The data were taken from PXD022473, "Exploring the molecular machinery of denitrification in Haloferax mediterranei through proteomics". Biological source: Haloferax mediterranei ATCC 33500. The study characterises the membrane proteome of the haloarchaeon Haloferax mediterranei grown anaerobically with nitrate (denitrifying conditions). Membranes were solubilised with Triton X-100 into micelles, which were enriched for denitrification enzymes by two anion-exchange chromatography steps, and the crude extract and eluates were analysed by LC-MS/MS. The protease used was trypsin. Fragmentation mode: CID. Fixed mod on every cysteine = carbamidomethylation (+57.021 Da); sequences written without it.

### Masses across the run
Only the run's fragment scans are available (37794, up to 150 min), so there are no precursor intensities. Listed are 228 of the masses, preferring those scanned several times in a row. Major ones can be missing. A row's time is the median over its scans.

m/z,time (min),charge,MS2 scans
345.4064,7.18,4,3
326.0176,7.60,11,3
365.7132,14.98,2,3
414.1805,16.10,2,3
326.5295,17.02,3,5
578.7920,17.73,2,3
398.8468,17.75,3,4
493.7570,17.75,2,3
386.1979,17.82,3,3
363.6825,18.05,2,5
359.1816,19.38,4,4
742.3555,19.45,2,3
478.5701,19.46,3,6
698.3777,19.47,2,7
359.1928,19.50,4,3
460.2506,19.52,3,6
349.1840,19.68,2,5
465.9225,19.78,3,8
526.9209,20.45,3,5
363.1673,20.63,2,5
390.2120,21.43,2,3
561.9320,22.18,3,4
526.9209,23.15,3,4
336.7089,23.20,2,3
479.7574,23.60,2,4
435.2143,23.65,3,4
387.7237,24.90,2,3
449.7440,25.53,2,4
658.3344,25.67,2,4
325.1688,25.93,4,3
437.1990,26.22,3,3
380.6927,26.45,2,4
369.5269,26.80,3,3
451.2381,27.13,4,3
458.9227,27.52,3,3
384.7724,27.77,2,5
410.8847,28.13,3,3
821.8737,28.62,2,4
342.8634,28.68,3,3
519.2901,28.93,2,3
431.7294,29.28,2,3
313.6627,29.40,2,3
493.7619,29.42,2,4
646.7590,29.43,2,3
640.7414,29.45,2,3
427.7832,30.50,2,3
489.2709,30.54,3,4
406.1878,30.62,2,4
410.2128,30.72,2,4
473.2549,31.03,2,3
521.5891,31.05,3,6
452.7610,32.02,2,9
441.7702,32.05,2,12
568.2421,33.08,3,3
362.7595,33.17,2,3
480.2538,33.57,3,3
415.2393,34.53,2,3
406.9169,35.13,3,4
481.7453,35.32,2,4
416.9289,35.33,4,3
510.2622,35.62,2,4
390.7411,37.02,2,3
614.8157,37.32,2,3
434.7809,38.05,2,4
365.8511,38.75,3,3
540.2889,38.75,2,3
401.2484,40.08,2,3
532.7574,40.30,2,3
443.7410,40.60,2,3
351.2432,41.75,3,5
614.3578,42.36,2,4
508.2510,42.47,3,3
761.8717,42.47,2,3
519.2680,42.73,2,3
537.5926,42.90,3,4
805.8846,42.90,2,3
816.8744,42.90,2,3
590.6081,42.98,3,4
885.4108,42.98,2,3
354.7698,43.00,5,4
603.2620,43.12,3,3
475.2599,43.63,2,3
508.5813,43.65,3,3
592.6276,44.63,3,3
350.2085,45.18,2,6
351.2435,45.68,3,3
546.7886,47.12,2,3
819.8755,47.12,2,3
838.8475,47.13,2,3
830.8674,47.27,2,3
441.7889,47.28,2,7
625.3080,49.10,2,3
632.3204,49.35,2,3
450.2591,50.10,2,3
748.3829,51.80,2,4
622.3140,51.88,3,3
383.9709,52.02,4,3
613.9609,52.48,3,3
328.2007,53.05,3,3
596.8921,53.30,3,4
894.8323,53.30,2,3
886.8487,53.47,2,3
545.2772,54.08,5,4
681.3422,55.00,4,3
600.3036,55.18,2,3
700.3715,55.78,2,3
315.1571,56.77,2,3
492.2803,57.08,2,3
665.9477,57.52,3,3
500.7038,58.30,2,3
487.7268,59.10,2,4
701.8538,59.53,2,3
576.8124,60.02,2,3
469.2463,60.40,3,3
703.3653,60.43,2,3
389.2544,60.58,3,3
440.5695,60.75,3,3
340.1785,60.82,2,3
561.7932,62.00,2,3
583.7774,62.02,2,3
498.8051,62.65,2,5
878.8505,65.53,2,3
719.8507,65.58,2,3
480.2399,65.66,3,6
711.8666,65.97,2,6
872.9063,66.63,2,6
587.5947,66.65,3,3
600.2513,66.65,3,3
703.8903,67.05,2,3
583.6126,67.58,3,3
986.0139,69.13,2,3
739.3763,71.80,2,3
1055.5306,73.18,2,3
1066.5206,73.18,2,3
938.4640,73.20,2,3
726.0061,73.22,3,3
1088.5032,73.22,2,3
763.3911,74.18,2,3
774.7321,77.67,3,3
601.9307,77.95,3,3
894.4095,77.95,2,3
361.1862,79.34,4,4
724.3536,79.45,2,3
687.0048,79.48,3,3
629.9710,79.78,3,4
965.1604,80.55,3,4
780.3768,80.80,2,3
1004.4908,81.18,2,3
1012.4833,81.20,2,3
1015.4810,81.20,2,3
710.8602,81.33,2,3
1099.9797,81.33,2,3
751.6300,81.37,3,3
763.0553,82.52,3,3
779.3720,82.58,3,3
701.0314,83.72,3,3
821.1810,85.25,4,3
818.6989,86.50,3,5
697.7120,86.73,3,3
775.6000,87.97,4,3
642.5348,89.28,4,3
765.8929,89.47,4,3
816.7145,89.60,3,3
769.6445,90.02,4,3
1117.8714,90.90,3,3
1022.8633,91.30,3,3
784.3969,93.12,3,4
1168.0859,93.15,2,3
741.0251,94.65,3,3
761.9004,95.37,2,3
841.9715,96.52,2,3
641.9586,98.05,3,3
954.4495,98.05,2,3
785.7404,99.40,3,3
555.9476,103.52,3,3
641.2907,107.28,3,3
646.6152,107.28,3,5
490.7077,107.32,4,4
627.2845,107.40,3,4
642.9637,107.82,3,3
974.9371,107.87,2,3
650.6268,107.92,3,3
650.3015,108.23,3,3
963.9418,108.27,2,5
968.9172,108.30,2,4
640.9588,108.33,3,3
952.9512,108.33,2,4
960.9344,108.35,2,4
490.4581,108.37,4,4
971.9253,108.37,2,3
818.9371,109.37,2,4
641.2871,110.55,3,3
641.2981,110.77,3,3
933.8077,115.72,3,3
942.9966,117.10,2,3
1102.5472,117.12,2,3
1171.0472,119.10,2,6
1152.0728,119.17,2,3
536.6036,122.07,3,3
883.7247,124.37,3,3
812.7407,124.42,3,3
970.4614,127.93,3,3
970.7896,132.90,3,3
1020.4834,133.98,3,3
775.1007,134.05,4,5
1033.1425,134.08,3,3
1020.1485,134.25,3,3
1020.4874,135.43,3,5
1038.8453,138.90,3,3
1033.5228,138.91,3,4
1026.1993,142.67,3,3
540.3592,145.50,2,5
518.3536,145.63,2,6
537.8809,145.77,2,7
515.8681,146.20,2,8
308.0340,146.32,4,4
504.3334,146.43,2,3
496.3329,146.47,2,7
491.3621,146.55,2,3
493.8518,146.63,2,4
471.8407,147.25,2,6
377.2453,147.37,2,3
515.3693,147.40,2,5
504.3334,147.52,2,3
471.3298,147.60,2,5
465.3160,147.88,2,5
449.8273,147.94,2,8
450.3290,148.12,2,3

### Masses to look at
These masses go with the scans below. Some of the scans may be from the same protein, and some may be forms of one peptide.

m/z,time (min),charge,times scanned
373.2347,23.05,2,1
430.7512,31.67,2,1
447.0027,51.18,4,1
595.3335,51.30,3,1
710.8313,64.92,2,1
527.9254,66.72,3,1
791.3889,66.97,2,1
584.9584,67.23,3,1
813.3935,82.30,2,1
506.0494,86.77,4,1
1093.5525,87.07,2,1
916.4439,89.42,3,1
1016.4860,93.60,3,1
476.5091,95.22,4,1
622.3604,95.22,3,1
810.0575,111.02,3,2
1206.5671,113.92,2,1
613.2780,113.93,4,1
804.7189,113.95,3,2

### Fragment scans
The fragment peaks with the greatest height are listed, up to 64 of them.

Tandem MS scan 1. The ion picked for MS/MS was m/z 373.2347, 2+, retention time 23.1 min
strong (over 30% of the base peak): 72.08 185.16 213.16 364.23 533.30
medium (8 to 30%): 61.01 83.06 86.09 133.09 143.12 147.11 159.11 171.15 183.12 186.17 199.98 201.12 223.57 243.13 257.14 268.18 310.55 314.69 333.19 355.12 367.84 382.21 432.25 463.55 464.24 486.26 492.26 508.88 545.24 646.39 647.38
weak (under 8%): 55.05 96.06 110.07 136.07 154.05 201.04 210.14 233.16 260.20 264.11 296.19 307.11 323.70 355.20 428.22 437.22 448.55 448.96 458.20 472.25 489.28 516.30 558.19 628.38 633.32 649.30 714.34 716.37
Fragment assignments:
* 533.30 = y5
* 185.16 = a2
* 213.16 = b2
* 364.23 = precursor-H2O++
* 72.08 = immonium V
* 333.19 = y3
* 201.12 = internal-TV
* 314.69 = y6-H2O++
* 646.39 = y6
* 432.25 = y4
* 628.38 = y6-H2O
* 323.70 = y6++
* 296.19 = b3-H2O
Putative peptide: VLTVGTR [95%]

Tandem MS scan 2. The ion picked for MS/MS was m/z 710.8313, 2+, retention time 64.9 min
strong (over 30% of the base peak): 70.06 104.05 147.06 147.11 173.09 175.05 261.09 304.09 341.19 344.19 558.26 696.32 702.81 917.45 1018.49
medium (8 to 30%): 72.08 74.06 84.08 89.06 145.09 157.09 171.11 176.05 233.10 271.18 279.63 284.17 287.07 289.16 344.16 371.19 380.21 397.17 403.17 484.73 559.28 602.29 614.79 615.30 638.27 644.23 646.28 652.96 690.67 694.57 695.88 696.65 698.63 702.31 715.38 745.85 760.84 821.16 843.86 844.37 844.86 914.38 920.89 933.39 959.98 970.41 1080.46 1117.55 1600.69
Fragment assignments:
* 304.09 = b2
* 175.05 = b1
* 147.06 = a1
* 1018.49 = y9
* 104.05 = immonium M
* 341.19 = y3
* 147.11 = y1
* 917.45 = y8
* 72.08 = immonium V
* 74.06 = immonium T
* 559.28 = y10++
* 84.08 = immonium K-NH3
* 602.29 = y5
* 615.30 = y11-NH3++
* 1117.55 = y10
* 715.38 = y6
* 933.39 = b8
* 614.79 = y11-H2O++
* 702.31 = precursor-NH3++
* 1080.46 = b9
* 284.17 = y2
Putative peptide: (+43.01)-MEVTDSLNFGHK [85%] / another sequence or form [15%]

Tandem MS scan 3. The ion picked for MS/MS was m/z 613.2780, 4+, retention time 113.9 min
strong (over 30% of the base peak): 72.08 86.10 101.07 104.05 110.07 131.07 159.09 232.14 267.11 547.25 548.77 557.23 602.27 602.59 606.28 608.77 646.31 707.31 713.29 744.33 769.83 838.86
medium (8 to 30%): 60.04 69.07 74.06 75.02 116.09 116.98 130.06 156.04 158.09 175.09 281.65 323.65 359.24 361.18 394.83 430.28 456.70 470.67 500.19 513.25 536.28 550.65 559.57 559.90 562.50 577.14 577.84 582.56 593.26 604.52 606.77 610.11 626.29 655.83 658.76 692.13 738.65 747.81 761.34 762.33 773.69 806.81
Fragment assignments:
* 110.07 = immonium H
* 86.10 = immonium L/I
* 232.14 = y2
* 72.08 = immonium V
* 101.07 = immonium Q
* 646.31 = y6
* 547.25 = y5
* 104.05 = immonium M
* 548.77 = y10++
* 606.28 = y11++
* 608.77 = precursor-H2O++++
* 707.31 = y19+++
* 361.18 = y3
* 655.83 = y12++
* 158.09 = y1-NH3
* 513.25 = y9++
* 773.69 = y21+++
* 60.04 = immonium S
* 323.65 = y6++
* 175.09 = a2
Putative peptide: MAQDVDLESLVDAIHEVADEGR plus a calcium ion in place of two protons (+37.947 Da), site not determined [40%] / another sequence or form [60%]

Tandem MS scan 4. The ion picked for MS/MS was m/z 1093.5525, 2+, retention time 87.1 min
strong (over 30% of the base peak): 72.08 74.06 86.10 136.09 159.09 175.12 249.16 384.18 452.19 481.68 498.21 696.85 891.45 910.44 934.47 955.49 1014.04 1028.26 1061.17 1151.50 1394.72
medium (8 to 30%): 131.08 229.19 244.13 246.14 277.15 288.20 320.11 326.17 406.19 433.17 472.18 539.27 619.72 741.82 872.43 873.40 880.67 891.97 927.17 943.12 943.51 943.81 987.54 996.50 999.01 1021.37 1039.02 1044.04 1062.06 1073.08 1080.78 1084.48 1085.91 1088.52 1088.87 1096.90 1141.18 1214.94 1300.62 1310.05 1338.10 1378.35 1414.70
Fragment assignments:
* 86.10 = immonium L/I
* 72.08 = immonium V
* 249.16 = a2
* 175.12 = y1
* 74.06 = immonium T
* 1394.72 = y12
* 955.49 = y17++
* 996.50 = y8
* 406.19 = b3
* 288.20 = y2
* 277.15 = b2
Putative peptide: YIEGETVADVLDHEEVVLR [90%]

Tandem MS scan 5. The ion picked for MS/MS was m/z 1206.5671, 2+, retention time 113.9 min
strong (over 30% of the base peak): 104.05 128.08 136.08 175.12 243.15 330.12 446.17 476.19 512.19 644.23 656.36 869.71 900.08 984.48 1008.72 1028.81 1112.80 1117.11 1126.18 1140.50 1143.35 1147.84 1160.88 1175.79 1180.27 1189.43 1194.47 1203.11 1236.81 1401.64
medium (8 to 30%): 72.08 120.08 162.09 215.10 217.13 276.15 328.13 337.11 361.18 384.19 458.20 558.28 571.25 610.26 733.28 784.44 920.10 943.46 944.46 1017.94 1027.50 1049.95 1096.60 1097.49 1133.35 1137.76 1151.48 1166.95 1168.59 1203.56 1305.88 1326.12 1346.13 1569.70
Fragment assignments:
* 104.05 = immonium M
* 175.12 = y1
* 446.17 = b4
* 361.18 = y3
* 72.08 = immonium V
* 458.20 = y4-H2O
Putative peptide: MAQDVDLESLVDAIHEVADEGR [60%] / another sequence or form [40%]

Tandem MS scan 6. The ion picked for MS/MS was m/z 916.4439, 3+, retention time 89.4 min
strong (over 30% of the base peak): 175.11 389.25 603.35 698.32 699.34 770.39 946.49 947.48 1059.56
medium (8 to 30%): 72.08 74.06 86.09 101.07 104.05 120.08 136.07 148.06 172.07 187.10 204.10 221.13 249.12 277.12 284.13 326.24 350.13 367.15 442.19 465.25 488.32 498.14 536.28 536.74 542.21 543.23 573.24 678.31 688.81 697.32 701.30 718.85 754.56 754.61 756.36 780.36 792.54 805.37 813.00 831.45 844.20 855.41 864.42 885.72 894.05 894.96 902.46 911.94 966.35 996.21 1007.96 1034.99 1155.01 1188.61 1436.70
Fragment assignments:
* 770.39 = b7
* 946.49 = y8
* 603.35 = y5
* 699.34 = b6
* 389.25 = y3
* 1059.56 = y9
* 1188.61 = y10
* 488.32 = y4
* 86.09 = immonium L/I
* 536.28 = b5
* 780.36 = b14++
* 831.45 = y7
* 120.08 = immonium F
* 1436.70 = y12
* 465.25 = b4
* 72.08 = immonium V
Putative peptide: HVEVAYAPGEEETFELDDLDVTIR [99%]

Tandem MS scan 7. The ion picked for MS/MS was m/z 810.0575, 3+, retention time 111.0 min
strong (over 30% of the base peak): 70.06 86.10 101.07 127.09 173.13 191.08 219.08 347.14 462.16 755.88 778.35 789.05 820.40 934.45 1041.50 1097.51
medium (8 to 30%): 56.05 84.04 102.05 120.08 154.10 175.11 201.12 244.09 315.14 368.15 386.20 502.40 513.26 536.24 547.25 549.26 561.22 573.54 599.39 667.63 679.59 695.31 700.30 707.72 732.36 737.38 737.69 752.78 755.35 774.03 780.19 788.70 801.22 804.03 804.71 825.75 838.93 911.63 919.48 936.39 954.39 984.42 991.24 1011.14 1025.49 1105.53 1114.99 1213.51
Fragment assignments:
* 86.10 = immonium L/I
* 934.45 = y17++
* 191.08 = a2
* 1041.50 = y19++
* 219.08 = b2
* 101.07 = immonium Q
* 347.14 = b3
* 820.40 = y15++
* 462.16 = b4
* 755.88 = y14++
* 1105.53 = y20++
* 84.04 = immonium E-H2O
* 315.14 = y6-NH3++
* 547.25 = y5
* 561.22 = b5
* 513.26 = y9++
* 804.03 = precursor-H2O+++
* 1025.49 = y9
Putative peptide: M(+15.99)AQDVDLESLVDAIHEVADEGR [90%]

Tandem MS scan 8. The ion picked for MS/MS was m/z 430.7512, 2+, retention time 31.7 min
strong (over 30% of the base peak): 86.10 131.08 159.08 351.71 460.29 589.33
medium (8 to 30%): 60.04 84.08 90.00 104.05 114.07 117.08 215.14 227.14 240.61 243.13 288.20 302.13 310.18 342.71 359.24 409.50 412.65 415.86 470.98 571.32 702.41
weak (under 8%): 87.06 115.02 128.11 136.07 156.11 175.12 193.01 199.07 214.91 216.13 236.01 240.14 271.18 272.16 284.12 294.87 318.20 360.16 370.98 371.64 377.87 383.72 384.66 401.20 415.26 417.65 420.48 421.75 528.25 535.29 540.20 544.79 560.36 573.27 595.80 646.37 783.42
Fragment assignments:
* 86.10 = immonium L/I
* 131.08 = a2
* 460.29 = y4
* 589.33 = y5
* 159.08 = b2
* 351.71 = y6++
* 702.41 = y6
* 571.32 = y5-H2O
* 359.24 = y3
* 302.13 = internal-ETA
* 288.20 = y2
* 342.71 = y6-H2O++
* 175.12 = y1
* 284.12 = internal-ETA-H2O
* 272.16 = b3
* 421.75 = precursor-H2O++
* 271.18 = y2-NH3
* 401.20 = b4
Putative peptide: SAIETAIR [90%]

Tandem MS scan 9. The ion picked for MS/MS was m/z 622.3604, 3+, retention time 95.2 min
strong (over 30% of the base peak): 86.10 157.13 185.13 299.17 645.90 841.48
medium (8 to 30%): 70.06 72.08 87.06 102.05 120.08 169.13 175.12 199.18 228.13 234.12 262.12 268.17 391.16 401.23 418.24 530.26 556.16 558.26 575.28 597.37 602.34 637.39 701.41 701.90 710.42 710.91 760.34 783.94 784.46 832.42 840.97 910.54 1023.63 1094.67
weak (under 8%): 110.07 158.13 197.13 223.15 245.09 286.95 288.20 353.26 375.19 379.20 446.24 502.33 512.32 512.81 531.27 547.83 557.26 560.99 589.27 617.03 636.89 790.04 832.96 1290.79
Fragment assignments:
* 645.90 = y12++
* 157.13 = a2
* 86.10 = immonium L/I
* 185.13 = b2
* 299.17 = b3
* 841.48 = y15++ isotope
* 87.06 = immonium N
* 391.16 = internal-NFE
* 262.12 = internal-NF
* 840.97 = y15++
* 710.42 = y13++
* 120.08 = immonium F
* 169.13 = internal-PV-CO
* 70.06 = immonium P
* 418.24 = a4
* 72.08 = immonium V
* 234.12 = internal-NF-CO
* 701.90 = y13-NH3++
* 102.05 = immonium E
* 701.41 = y13-H2O++
* 910.54 = y8
* 637.39 = y12-NH3++
* 1023.63 = y9
* 575.28 = b5
* 783.94 = y14++
* 558.26 = b5-NH3
* 228.13 = internal-LN
* 597.37 = y11++
* 1094.67 = y10
* 175.12 = y1
* 446.24 = b4
* 557.26 = b5-H2O
* 197.13 = internal-PV
* 110.07 = immonium H
* 560.99 = y15+++
* 547.83 = y10++
* 636.89 = y12-H2O++
* 512.32 = y9++
* 288.20 = y2
* 1290.79 = y12
* 502.33 = y4
Putative peptide: ALNFEPVALGTHLTILR [99%]

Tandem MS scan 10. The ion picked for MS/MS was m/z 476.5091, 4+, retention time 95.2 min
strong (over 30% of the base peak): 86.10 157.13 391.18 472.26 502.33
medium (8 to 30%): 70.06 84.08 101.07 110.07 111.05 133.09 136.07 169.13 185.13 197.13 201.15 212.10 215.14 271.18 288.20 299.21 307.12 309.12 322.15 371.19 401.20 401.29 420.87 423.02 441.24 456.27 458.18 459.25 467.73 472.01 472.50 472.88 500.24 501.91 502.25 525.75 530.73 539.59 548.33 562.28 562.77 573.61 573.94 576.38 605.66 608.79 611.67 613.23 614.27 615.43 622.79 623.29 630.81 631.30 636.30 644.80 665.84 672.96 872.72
Fragment assignments:
* 86.10 = immonium L/I
* 502.33 = y4
* 157.13 = a2
* 644.80 = b12++
* 401.29 = y3
* 110.07 = immonium H
* 271.18 = a3
* 70.06 = immonium P
* 613.23 = b5
* 299.21 = y5-H2O++
* 201.15 = y3++
* 288.20 = y2
* 185.13 = b2
Putative peptide: ALNFEPVALGTHLTILR with a calcium ion in place of two protons (+37.947 Da); the site is not settled [40%] / another sequence or form [60%]

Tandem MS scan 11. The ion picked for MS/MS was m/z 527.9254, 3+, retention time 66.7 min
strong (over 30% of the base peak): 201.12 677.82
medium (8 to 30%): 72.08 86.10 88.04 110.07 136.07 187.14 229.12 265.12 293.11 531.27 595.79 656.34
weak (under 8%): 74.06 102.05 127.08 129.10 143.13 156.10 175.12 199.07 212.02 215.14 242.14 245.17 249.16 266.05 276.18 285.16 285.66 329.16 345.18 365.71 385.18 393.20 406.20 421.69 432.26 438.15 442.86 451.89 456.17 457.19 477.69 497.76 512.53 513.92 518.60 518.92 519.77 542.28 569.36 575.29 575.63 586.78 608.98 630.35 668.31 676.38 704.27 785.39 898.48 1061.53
Fragment assignments:
* 201.12 = a2
* 72.08 = immonium V
* 136.07 = immonium Y
* 86.10 = immonium L/I
* 229.12 = b2
* 595.79 = y10++
* 110.07 = immonium H
* 531.27 = y9++
* 293.11 = internal-YE
* 656.34 = y6
* 265.12 = internal-YE-CO
* 88.04 = a1
* 74.06 = immonium T
* 456.17 = internal-YEY
* 785.39 = y7
* 175.12 = y1
* 898.48 = y8
* 1061.53 = y9
* 432.26 = y4
* 586.78 = y10-H2O++
* 406.20 = internal-IYE
* 393.20 = y7++
* 102.05 = immonium E
* 285.16 = y5++
* 451.89 = y11+++
* 668.31 = y11-H2O++
Putative peptide: DIYEYIESHGTVR [99%]

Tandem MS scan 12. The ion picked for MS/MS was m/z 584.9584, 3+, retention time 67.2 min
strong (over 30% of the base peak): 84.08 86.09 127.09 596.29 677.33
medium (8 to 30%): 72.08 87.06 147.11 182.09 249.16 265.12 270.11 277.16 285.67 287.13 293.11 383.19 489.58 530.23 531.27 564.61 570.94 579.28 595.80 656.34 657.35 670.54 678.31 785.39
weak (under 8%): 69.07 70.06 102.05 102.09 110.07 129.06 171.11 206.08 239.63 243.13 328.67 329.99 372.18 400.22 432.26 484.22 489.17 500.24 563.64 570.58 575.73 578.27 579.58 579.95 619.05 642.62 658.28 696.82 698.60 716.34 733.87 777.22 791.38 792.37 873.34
Relative to scan 11, the neutral mass is about 171.10 Da heavier. Shared peaks include that scan's y4, y6, y7, y9++ and y10++. Moved by the same mass: that scan's b2 to 400.22 (b3 here).
Fragment assignments:
* 86.09 = immonium L/I
* 677.33 = y11++
* 579.28 = precursor-NH3+++
* 270.11 = b2-NH3
* 72.08 = immonium V
* 383.19 = b3-NH3
* 293.11 = internal-YE
* 785.39 = y7
* 595.80 = y10++
* 265.12 = internal-YE-CO
* 287.13 = b2
* 531.27 = y9++
* 656.34 = y6
* 489.58 = y12+++
* 328.67 = y6++
* 791.38 = y13++
* 400.22 = b3
* 102.05 = immonium E
* 110.07 = immonium H
* 432.26 = y4
* 733.87 = y12++
Putative peptide: K(+43.01)DIYEYIESHGTVR [85%] / another sequence or form [15%]

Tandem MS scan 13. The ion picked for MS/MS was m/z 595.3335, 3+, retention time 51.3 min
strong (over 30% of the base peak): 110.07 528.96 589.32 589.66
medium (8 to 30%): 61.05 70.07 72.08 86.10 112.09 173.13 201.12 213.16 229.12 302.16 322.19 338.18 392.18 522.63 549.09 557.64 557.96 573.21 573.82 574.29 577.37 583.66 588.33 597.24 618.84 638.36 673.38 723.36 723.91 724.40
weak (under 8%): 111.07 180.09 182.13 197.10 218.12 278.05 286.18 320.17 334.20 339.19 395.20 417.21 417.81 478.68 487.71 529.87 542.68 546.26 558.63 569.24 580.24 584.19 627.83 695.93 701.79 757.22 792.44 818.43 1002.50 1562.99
Fragment assignments:
* 589.66 = precursor-NH3+++
* 589.32 = precursor-H2O+++
* 110.07 = immonium H
* 723.91 = y13++
* 673.38 = y12++
* 338.18 = b3
* 72.08 = immonium V
* 322.19 = y2
* 70.07 = immonium P
* 86.10 = immonium L/I
* 201.12 = b2
* 173.13 = a2
* 588.33 = y10++
* 112.09 = immonium R-NH3
* 320.17 = b3-H2O
* 792.44 = y14++
Putative peptide: LSHTAVLTVGTRPEFR [90%]

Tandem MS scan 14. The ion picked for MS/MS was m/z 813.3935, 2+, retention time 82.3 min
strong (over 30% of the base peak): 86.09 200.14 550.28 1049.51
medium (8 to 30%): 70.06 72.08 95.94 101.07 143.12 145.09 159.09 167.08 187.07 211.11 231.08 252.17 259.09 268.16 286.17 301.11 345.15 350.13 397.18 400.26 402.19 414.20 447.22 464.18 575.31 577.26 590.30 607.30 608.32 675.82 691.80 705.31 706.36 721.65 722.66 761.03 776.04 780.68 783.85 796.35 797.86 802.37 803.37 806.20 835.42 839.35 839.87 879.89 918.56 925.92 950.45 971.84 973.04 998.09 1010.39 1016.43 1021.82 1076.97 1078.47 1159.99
Fragment assignments:
* 86.09 = immonium L/I
* 1049.51 = y9
* 200.14 = a2
* 950.45 = y8
* 414.20 = b4
* 72.08 = immonium V
* 301.11 = internal-NGE
* 835.42 = y7
* 397.18 = b4-NH3
* 464.18 = internal-NGEY
* 350.13 = internal-GEY
* 607.30 = y5
* 706.36 = y6
* 577.26 = b5
* 211.11 = b2-NH3
Putative peptide: INGEYVDEVMMAVR [90%]

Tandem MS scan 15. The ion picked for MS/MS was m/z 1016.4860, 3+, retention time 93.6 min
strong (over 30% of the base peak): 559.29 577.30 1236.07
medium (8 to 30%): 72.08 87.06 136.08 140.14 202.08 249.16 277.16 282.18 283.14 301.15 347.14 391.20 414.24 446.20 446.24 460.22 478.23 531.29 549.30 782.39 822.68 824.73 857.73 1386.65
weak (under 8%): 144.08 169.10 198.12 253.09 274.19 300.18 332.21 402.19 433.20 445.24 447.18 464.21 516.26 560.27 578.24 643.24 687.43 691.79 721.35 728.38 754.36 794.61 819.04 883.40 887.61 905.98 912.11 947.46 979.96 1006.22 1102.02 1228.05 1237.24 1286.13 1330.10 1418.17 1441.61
Fragment assignments:
* 1236.07 = y22++
* 559.29 = b5-H2O
* 577.30 = b5
* 460.22 = b4-H2O
* 478.23 = b4
* 549.30 = a5
* 72.08 = immonium V
* 136.08 = immonium Y
* 391.20 = b3
* 249.16 = a2
* 277.16 = b2
* 87.06 = immonium N
* 274.19 = y2
* 1228.05 = b22-H2O++
* 253.09 = internal-DH
* 947.46 = y8
* 169.10 = internal-PA
* 560.27 = b5-NH3
* 721.35 = y12++
* 979.96 = y17++
Putative peptide: LYNSVPATNEGAIEFLEDHGWETEAVR [90%]

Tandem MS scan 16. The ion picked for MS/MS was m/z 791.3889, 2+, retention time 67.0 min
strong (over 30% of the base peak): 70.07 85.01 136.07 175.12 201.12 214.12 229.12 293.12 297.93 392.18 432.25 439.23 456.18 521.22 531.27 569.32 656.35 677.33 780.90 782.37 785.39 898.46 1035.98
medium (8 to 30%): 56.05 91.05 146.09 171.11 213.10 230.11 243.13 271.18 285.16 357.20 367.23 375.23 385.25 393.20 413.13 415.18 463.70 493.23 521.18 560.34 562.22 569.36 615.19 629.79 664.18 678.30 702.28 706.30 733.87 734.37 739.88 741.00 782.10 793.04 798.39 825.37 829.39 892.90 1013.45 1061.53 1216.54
Same neutral mass as scan 11, at another charge and at about the same time. Shared peaks include scan 11's y1, y4, y6, y7, y7++, y8, y9 and y9++.
Fragment assignments:
* 785.39 = y7
* 677.33 = y11++
* 521.22 = b4
* 229.12 = b2
* 201.12 = a2
* 136.07 = immonium Y
* 569.32 = y5
* 656.35 = y6
* 392.18 = b3
* 898.46 = y8
* 782.37 = precursor-H2O++
* 175.12 = y1
* 531.27 = y9++
* 432.25 = y4
* 734.37 = y12++ isotope
* 1061.53 = y9
* 1013.45 = b8
* 393.20 = y7++
* 493.23 = a4
* 733.87 = y12++
* 375.23 = y3
Putative peptide: DIYEYIESHGTVR [99%]

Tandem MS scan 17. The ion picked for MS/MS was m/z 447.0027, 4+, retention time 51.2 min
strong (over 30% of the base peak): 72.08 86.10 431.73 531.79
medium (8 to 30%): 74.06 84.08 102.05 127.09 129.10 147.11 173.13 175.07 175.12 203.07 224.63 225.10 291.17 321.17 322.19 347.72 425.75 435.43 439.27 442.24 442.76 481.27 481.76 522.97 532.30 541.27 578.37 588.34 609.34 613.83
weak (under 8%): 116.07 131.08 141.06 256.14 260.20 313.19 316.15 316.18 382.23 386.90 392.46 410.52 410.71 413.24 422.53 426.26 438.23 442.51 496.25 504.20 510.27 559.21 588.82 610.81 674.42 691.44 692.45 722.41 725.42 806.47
Fragment assignments:
* 86.10 = immonium L/I
* 531.79 = y9++
* 431.73 = y7++
* 72.08 = immonium V
* 481.27 = y8++
* 74.06 = immonium T
* 609.34 = b6
* 173.13 = a2
* 175.12 = y1
* 442.24 = precursor-H2O++++
* 322.19 = y2
* 588.34 = y10++
* 321.17 = y8+++
* 102.05 = immonium E
* 722.41 = b7
* 510.27 = b5
Putative peptide: LSHTAVLTVGTRPEFR at M+1 [90%]

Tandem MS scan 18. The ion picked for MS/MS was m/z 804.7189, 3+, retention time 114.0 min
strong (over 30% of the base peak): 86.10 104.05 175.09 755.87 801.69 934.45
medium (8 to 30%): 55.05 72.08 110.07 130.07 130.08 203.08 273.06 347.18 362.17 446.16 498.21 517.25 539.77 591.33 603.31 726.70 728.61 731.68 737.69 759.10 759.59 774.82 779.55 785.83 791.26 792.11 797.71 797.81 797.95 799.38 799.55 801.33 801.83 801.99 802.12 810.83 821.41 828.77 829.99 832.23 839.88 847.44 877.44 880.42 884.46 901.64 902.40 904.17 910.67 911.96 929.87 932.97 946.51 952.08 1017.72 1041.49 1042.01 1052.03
Against scan 7, the neutral mass is about 16.02 Da lighter. Recurring here: that scan's y14++, y17++ and y19++.
Fragment assignments:
* 86.10 = immonium L/I
* 934.45 = y17++
* 104.05 = immonium M
* 755.87 = y14++
* 175.09 = a2
* 110.07 = immonium H
* 1041.49 = y19++
* 72.08 = immonium V
* 203.08 = b2
* 539.77 = y10-H2O++
* 446.16 = b4
Putative peptide: MAQDVDLESLVDAIHEVADEGR [60%] / another sequence or form [40%]

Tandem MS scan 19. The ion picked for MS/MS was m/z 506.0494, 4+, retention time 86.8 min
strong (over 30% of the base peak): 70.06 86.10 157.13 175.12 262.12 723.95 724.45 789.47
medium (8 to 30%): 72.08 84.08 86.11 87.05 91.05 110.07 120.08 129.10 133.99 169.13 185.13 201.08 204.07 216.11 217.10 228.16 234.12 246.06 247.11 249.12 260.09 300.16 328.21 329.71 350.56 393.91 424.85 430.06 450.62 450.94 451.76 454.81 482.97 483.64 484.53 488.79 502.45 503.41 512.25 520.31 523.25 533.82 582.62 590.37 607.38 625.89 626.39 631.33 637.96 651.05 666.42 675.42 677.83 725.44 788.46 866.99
Against scan 9, the neutral mass is about 156.11 Da heavier. Recurring here: that scan's b2 and y1. Moved by the same mass, divided by the ion's charge: that scan's y9++ to 590.37 (y10++ here), y10++ to 625.89 (y11++ here), y11++ to 675.42 (y12++ here), y12++ to 723.95 (y13++ here), y13++ to 788.46 (y14++ here).
Fragment assignments:
* 86.10 = immonium L/I
* 157.13 = a2
* 70.06 = immonium P
* 175.12 = y1
* 723.95 = y13++
* 482.97 = y13+++
* 185.13 = b2
* 110.07 = immonium H
* 450.62 = y12+++
* 590.37 = y10++
* 533.82 = y9++
* 72.08 = immonium V
* 625.89 = y11++
* 120.08 = immonium F
* 788.46 = y14++
* 675.42 = y12++
* 393.91 = y10+++
* 666.42 = y12-H2O++
Putative peptide: ALNFEPVALGTHLTILRR [90%]

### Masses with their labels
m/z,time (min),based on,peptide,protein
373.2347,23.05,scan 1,VLTVGTR,hat-1
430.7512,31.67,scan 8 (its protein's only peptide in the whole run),SAIETAIR,DUF8130 domain-containing protein (I3R235) (rests on one peptide)
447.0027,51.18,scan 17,LSHTAVLTVGTRPEFR at M+1,hat-1
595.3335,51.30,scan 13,LSHTAVLTVGTRPEFR,hat-1
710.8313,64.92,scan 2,(+43.01)-MEVTDSLNFGHK,hat-1
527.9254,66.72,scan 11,DIYEYIESHGTVR,hat-1
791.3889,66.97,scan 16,DIYEYIESHGTVR,hat-1
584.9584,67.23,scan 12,K(+43.01)DIYEYIESHGTVR,hat-1
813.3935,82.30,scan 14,INGEYVDEVMMAVR,hat-1
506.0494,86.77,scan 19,ALNFEPVALGTHLTILRR,hat-1
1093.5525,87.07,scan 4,YIEGETVADVLDHEEVVLR,hat-1
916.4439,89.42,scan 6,HVEVAYAPGEEETFELDDLDVTIR,hat-1
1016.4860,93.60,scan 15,LYNSVPATNEGAIEFLEDHGWETEAVR,hat-1
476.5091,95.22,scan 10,"ALNFEPVALGTHLTILR plus a calcium ion in place of two protons (+37.947 Da), site not determined (only a guess)","hat-1, if the peptide is right"
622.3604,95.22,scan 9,ALNFEPVALGTHLTILR,hat-1
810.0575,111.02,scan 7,M(+15.99)AQDVDLESLVDAIHEVADEGR,hat-1
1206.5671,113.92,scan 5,MAQDVDLESLVDAIHEVADEGR (uncertain),"hat-1, if the peptide is right"
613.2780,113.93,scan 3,MAQDVDLESLVDAIHEVADEGR with a calcium ion in place of two protons (+37.947 Da); the site is not settled (only a guess),"hat-1, if the peptide is right"
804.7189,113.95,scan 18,MAQDVDLESLVDAIHEVADEGR (uncertain),"hat-1, if the peptide is right"

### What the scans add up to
- Scans 1, 2, 4, 6, 7, 9, 11, 12, 13, 14, 15, 16, 17 and 19: 12 peptides of Acetyl transferase (hat-1, I3R862). These scans cover residues 1-12, 15-28, 35-52, 62-126, 158-173, 197-223 and 229-242 of its 244 residues. Scans 3, 5, 10 and 18 may belong here too.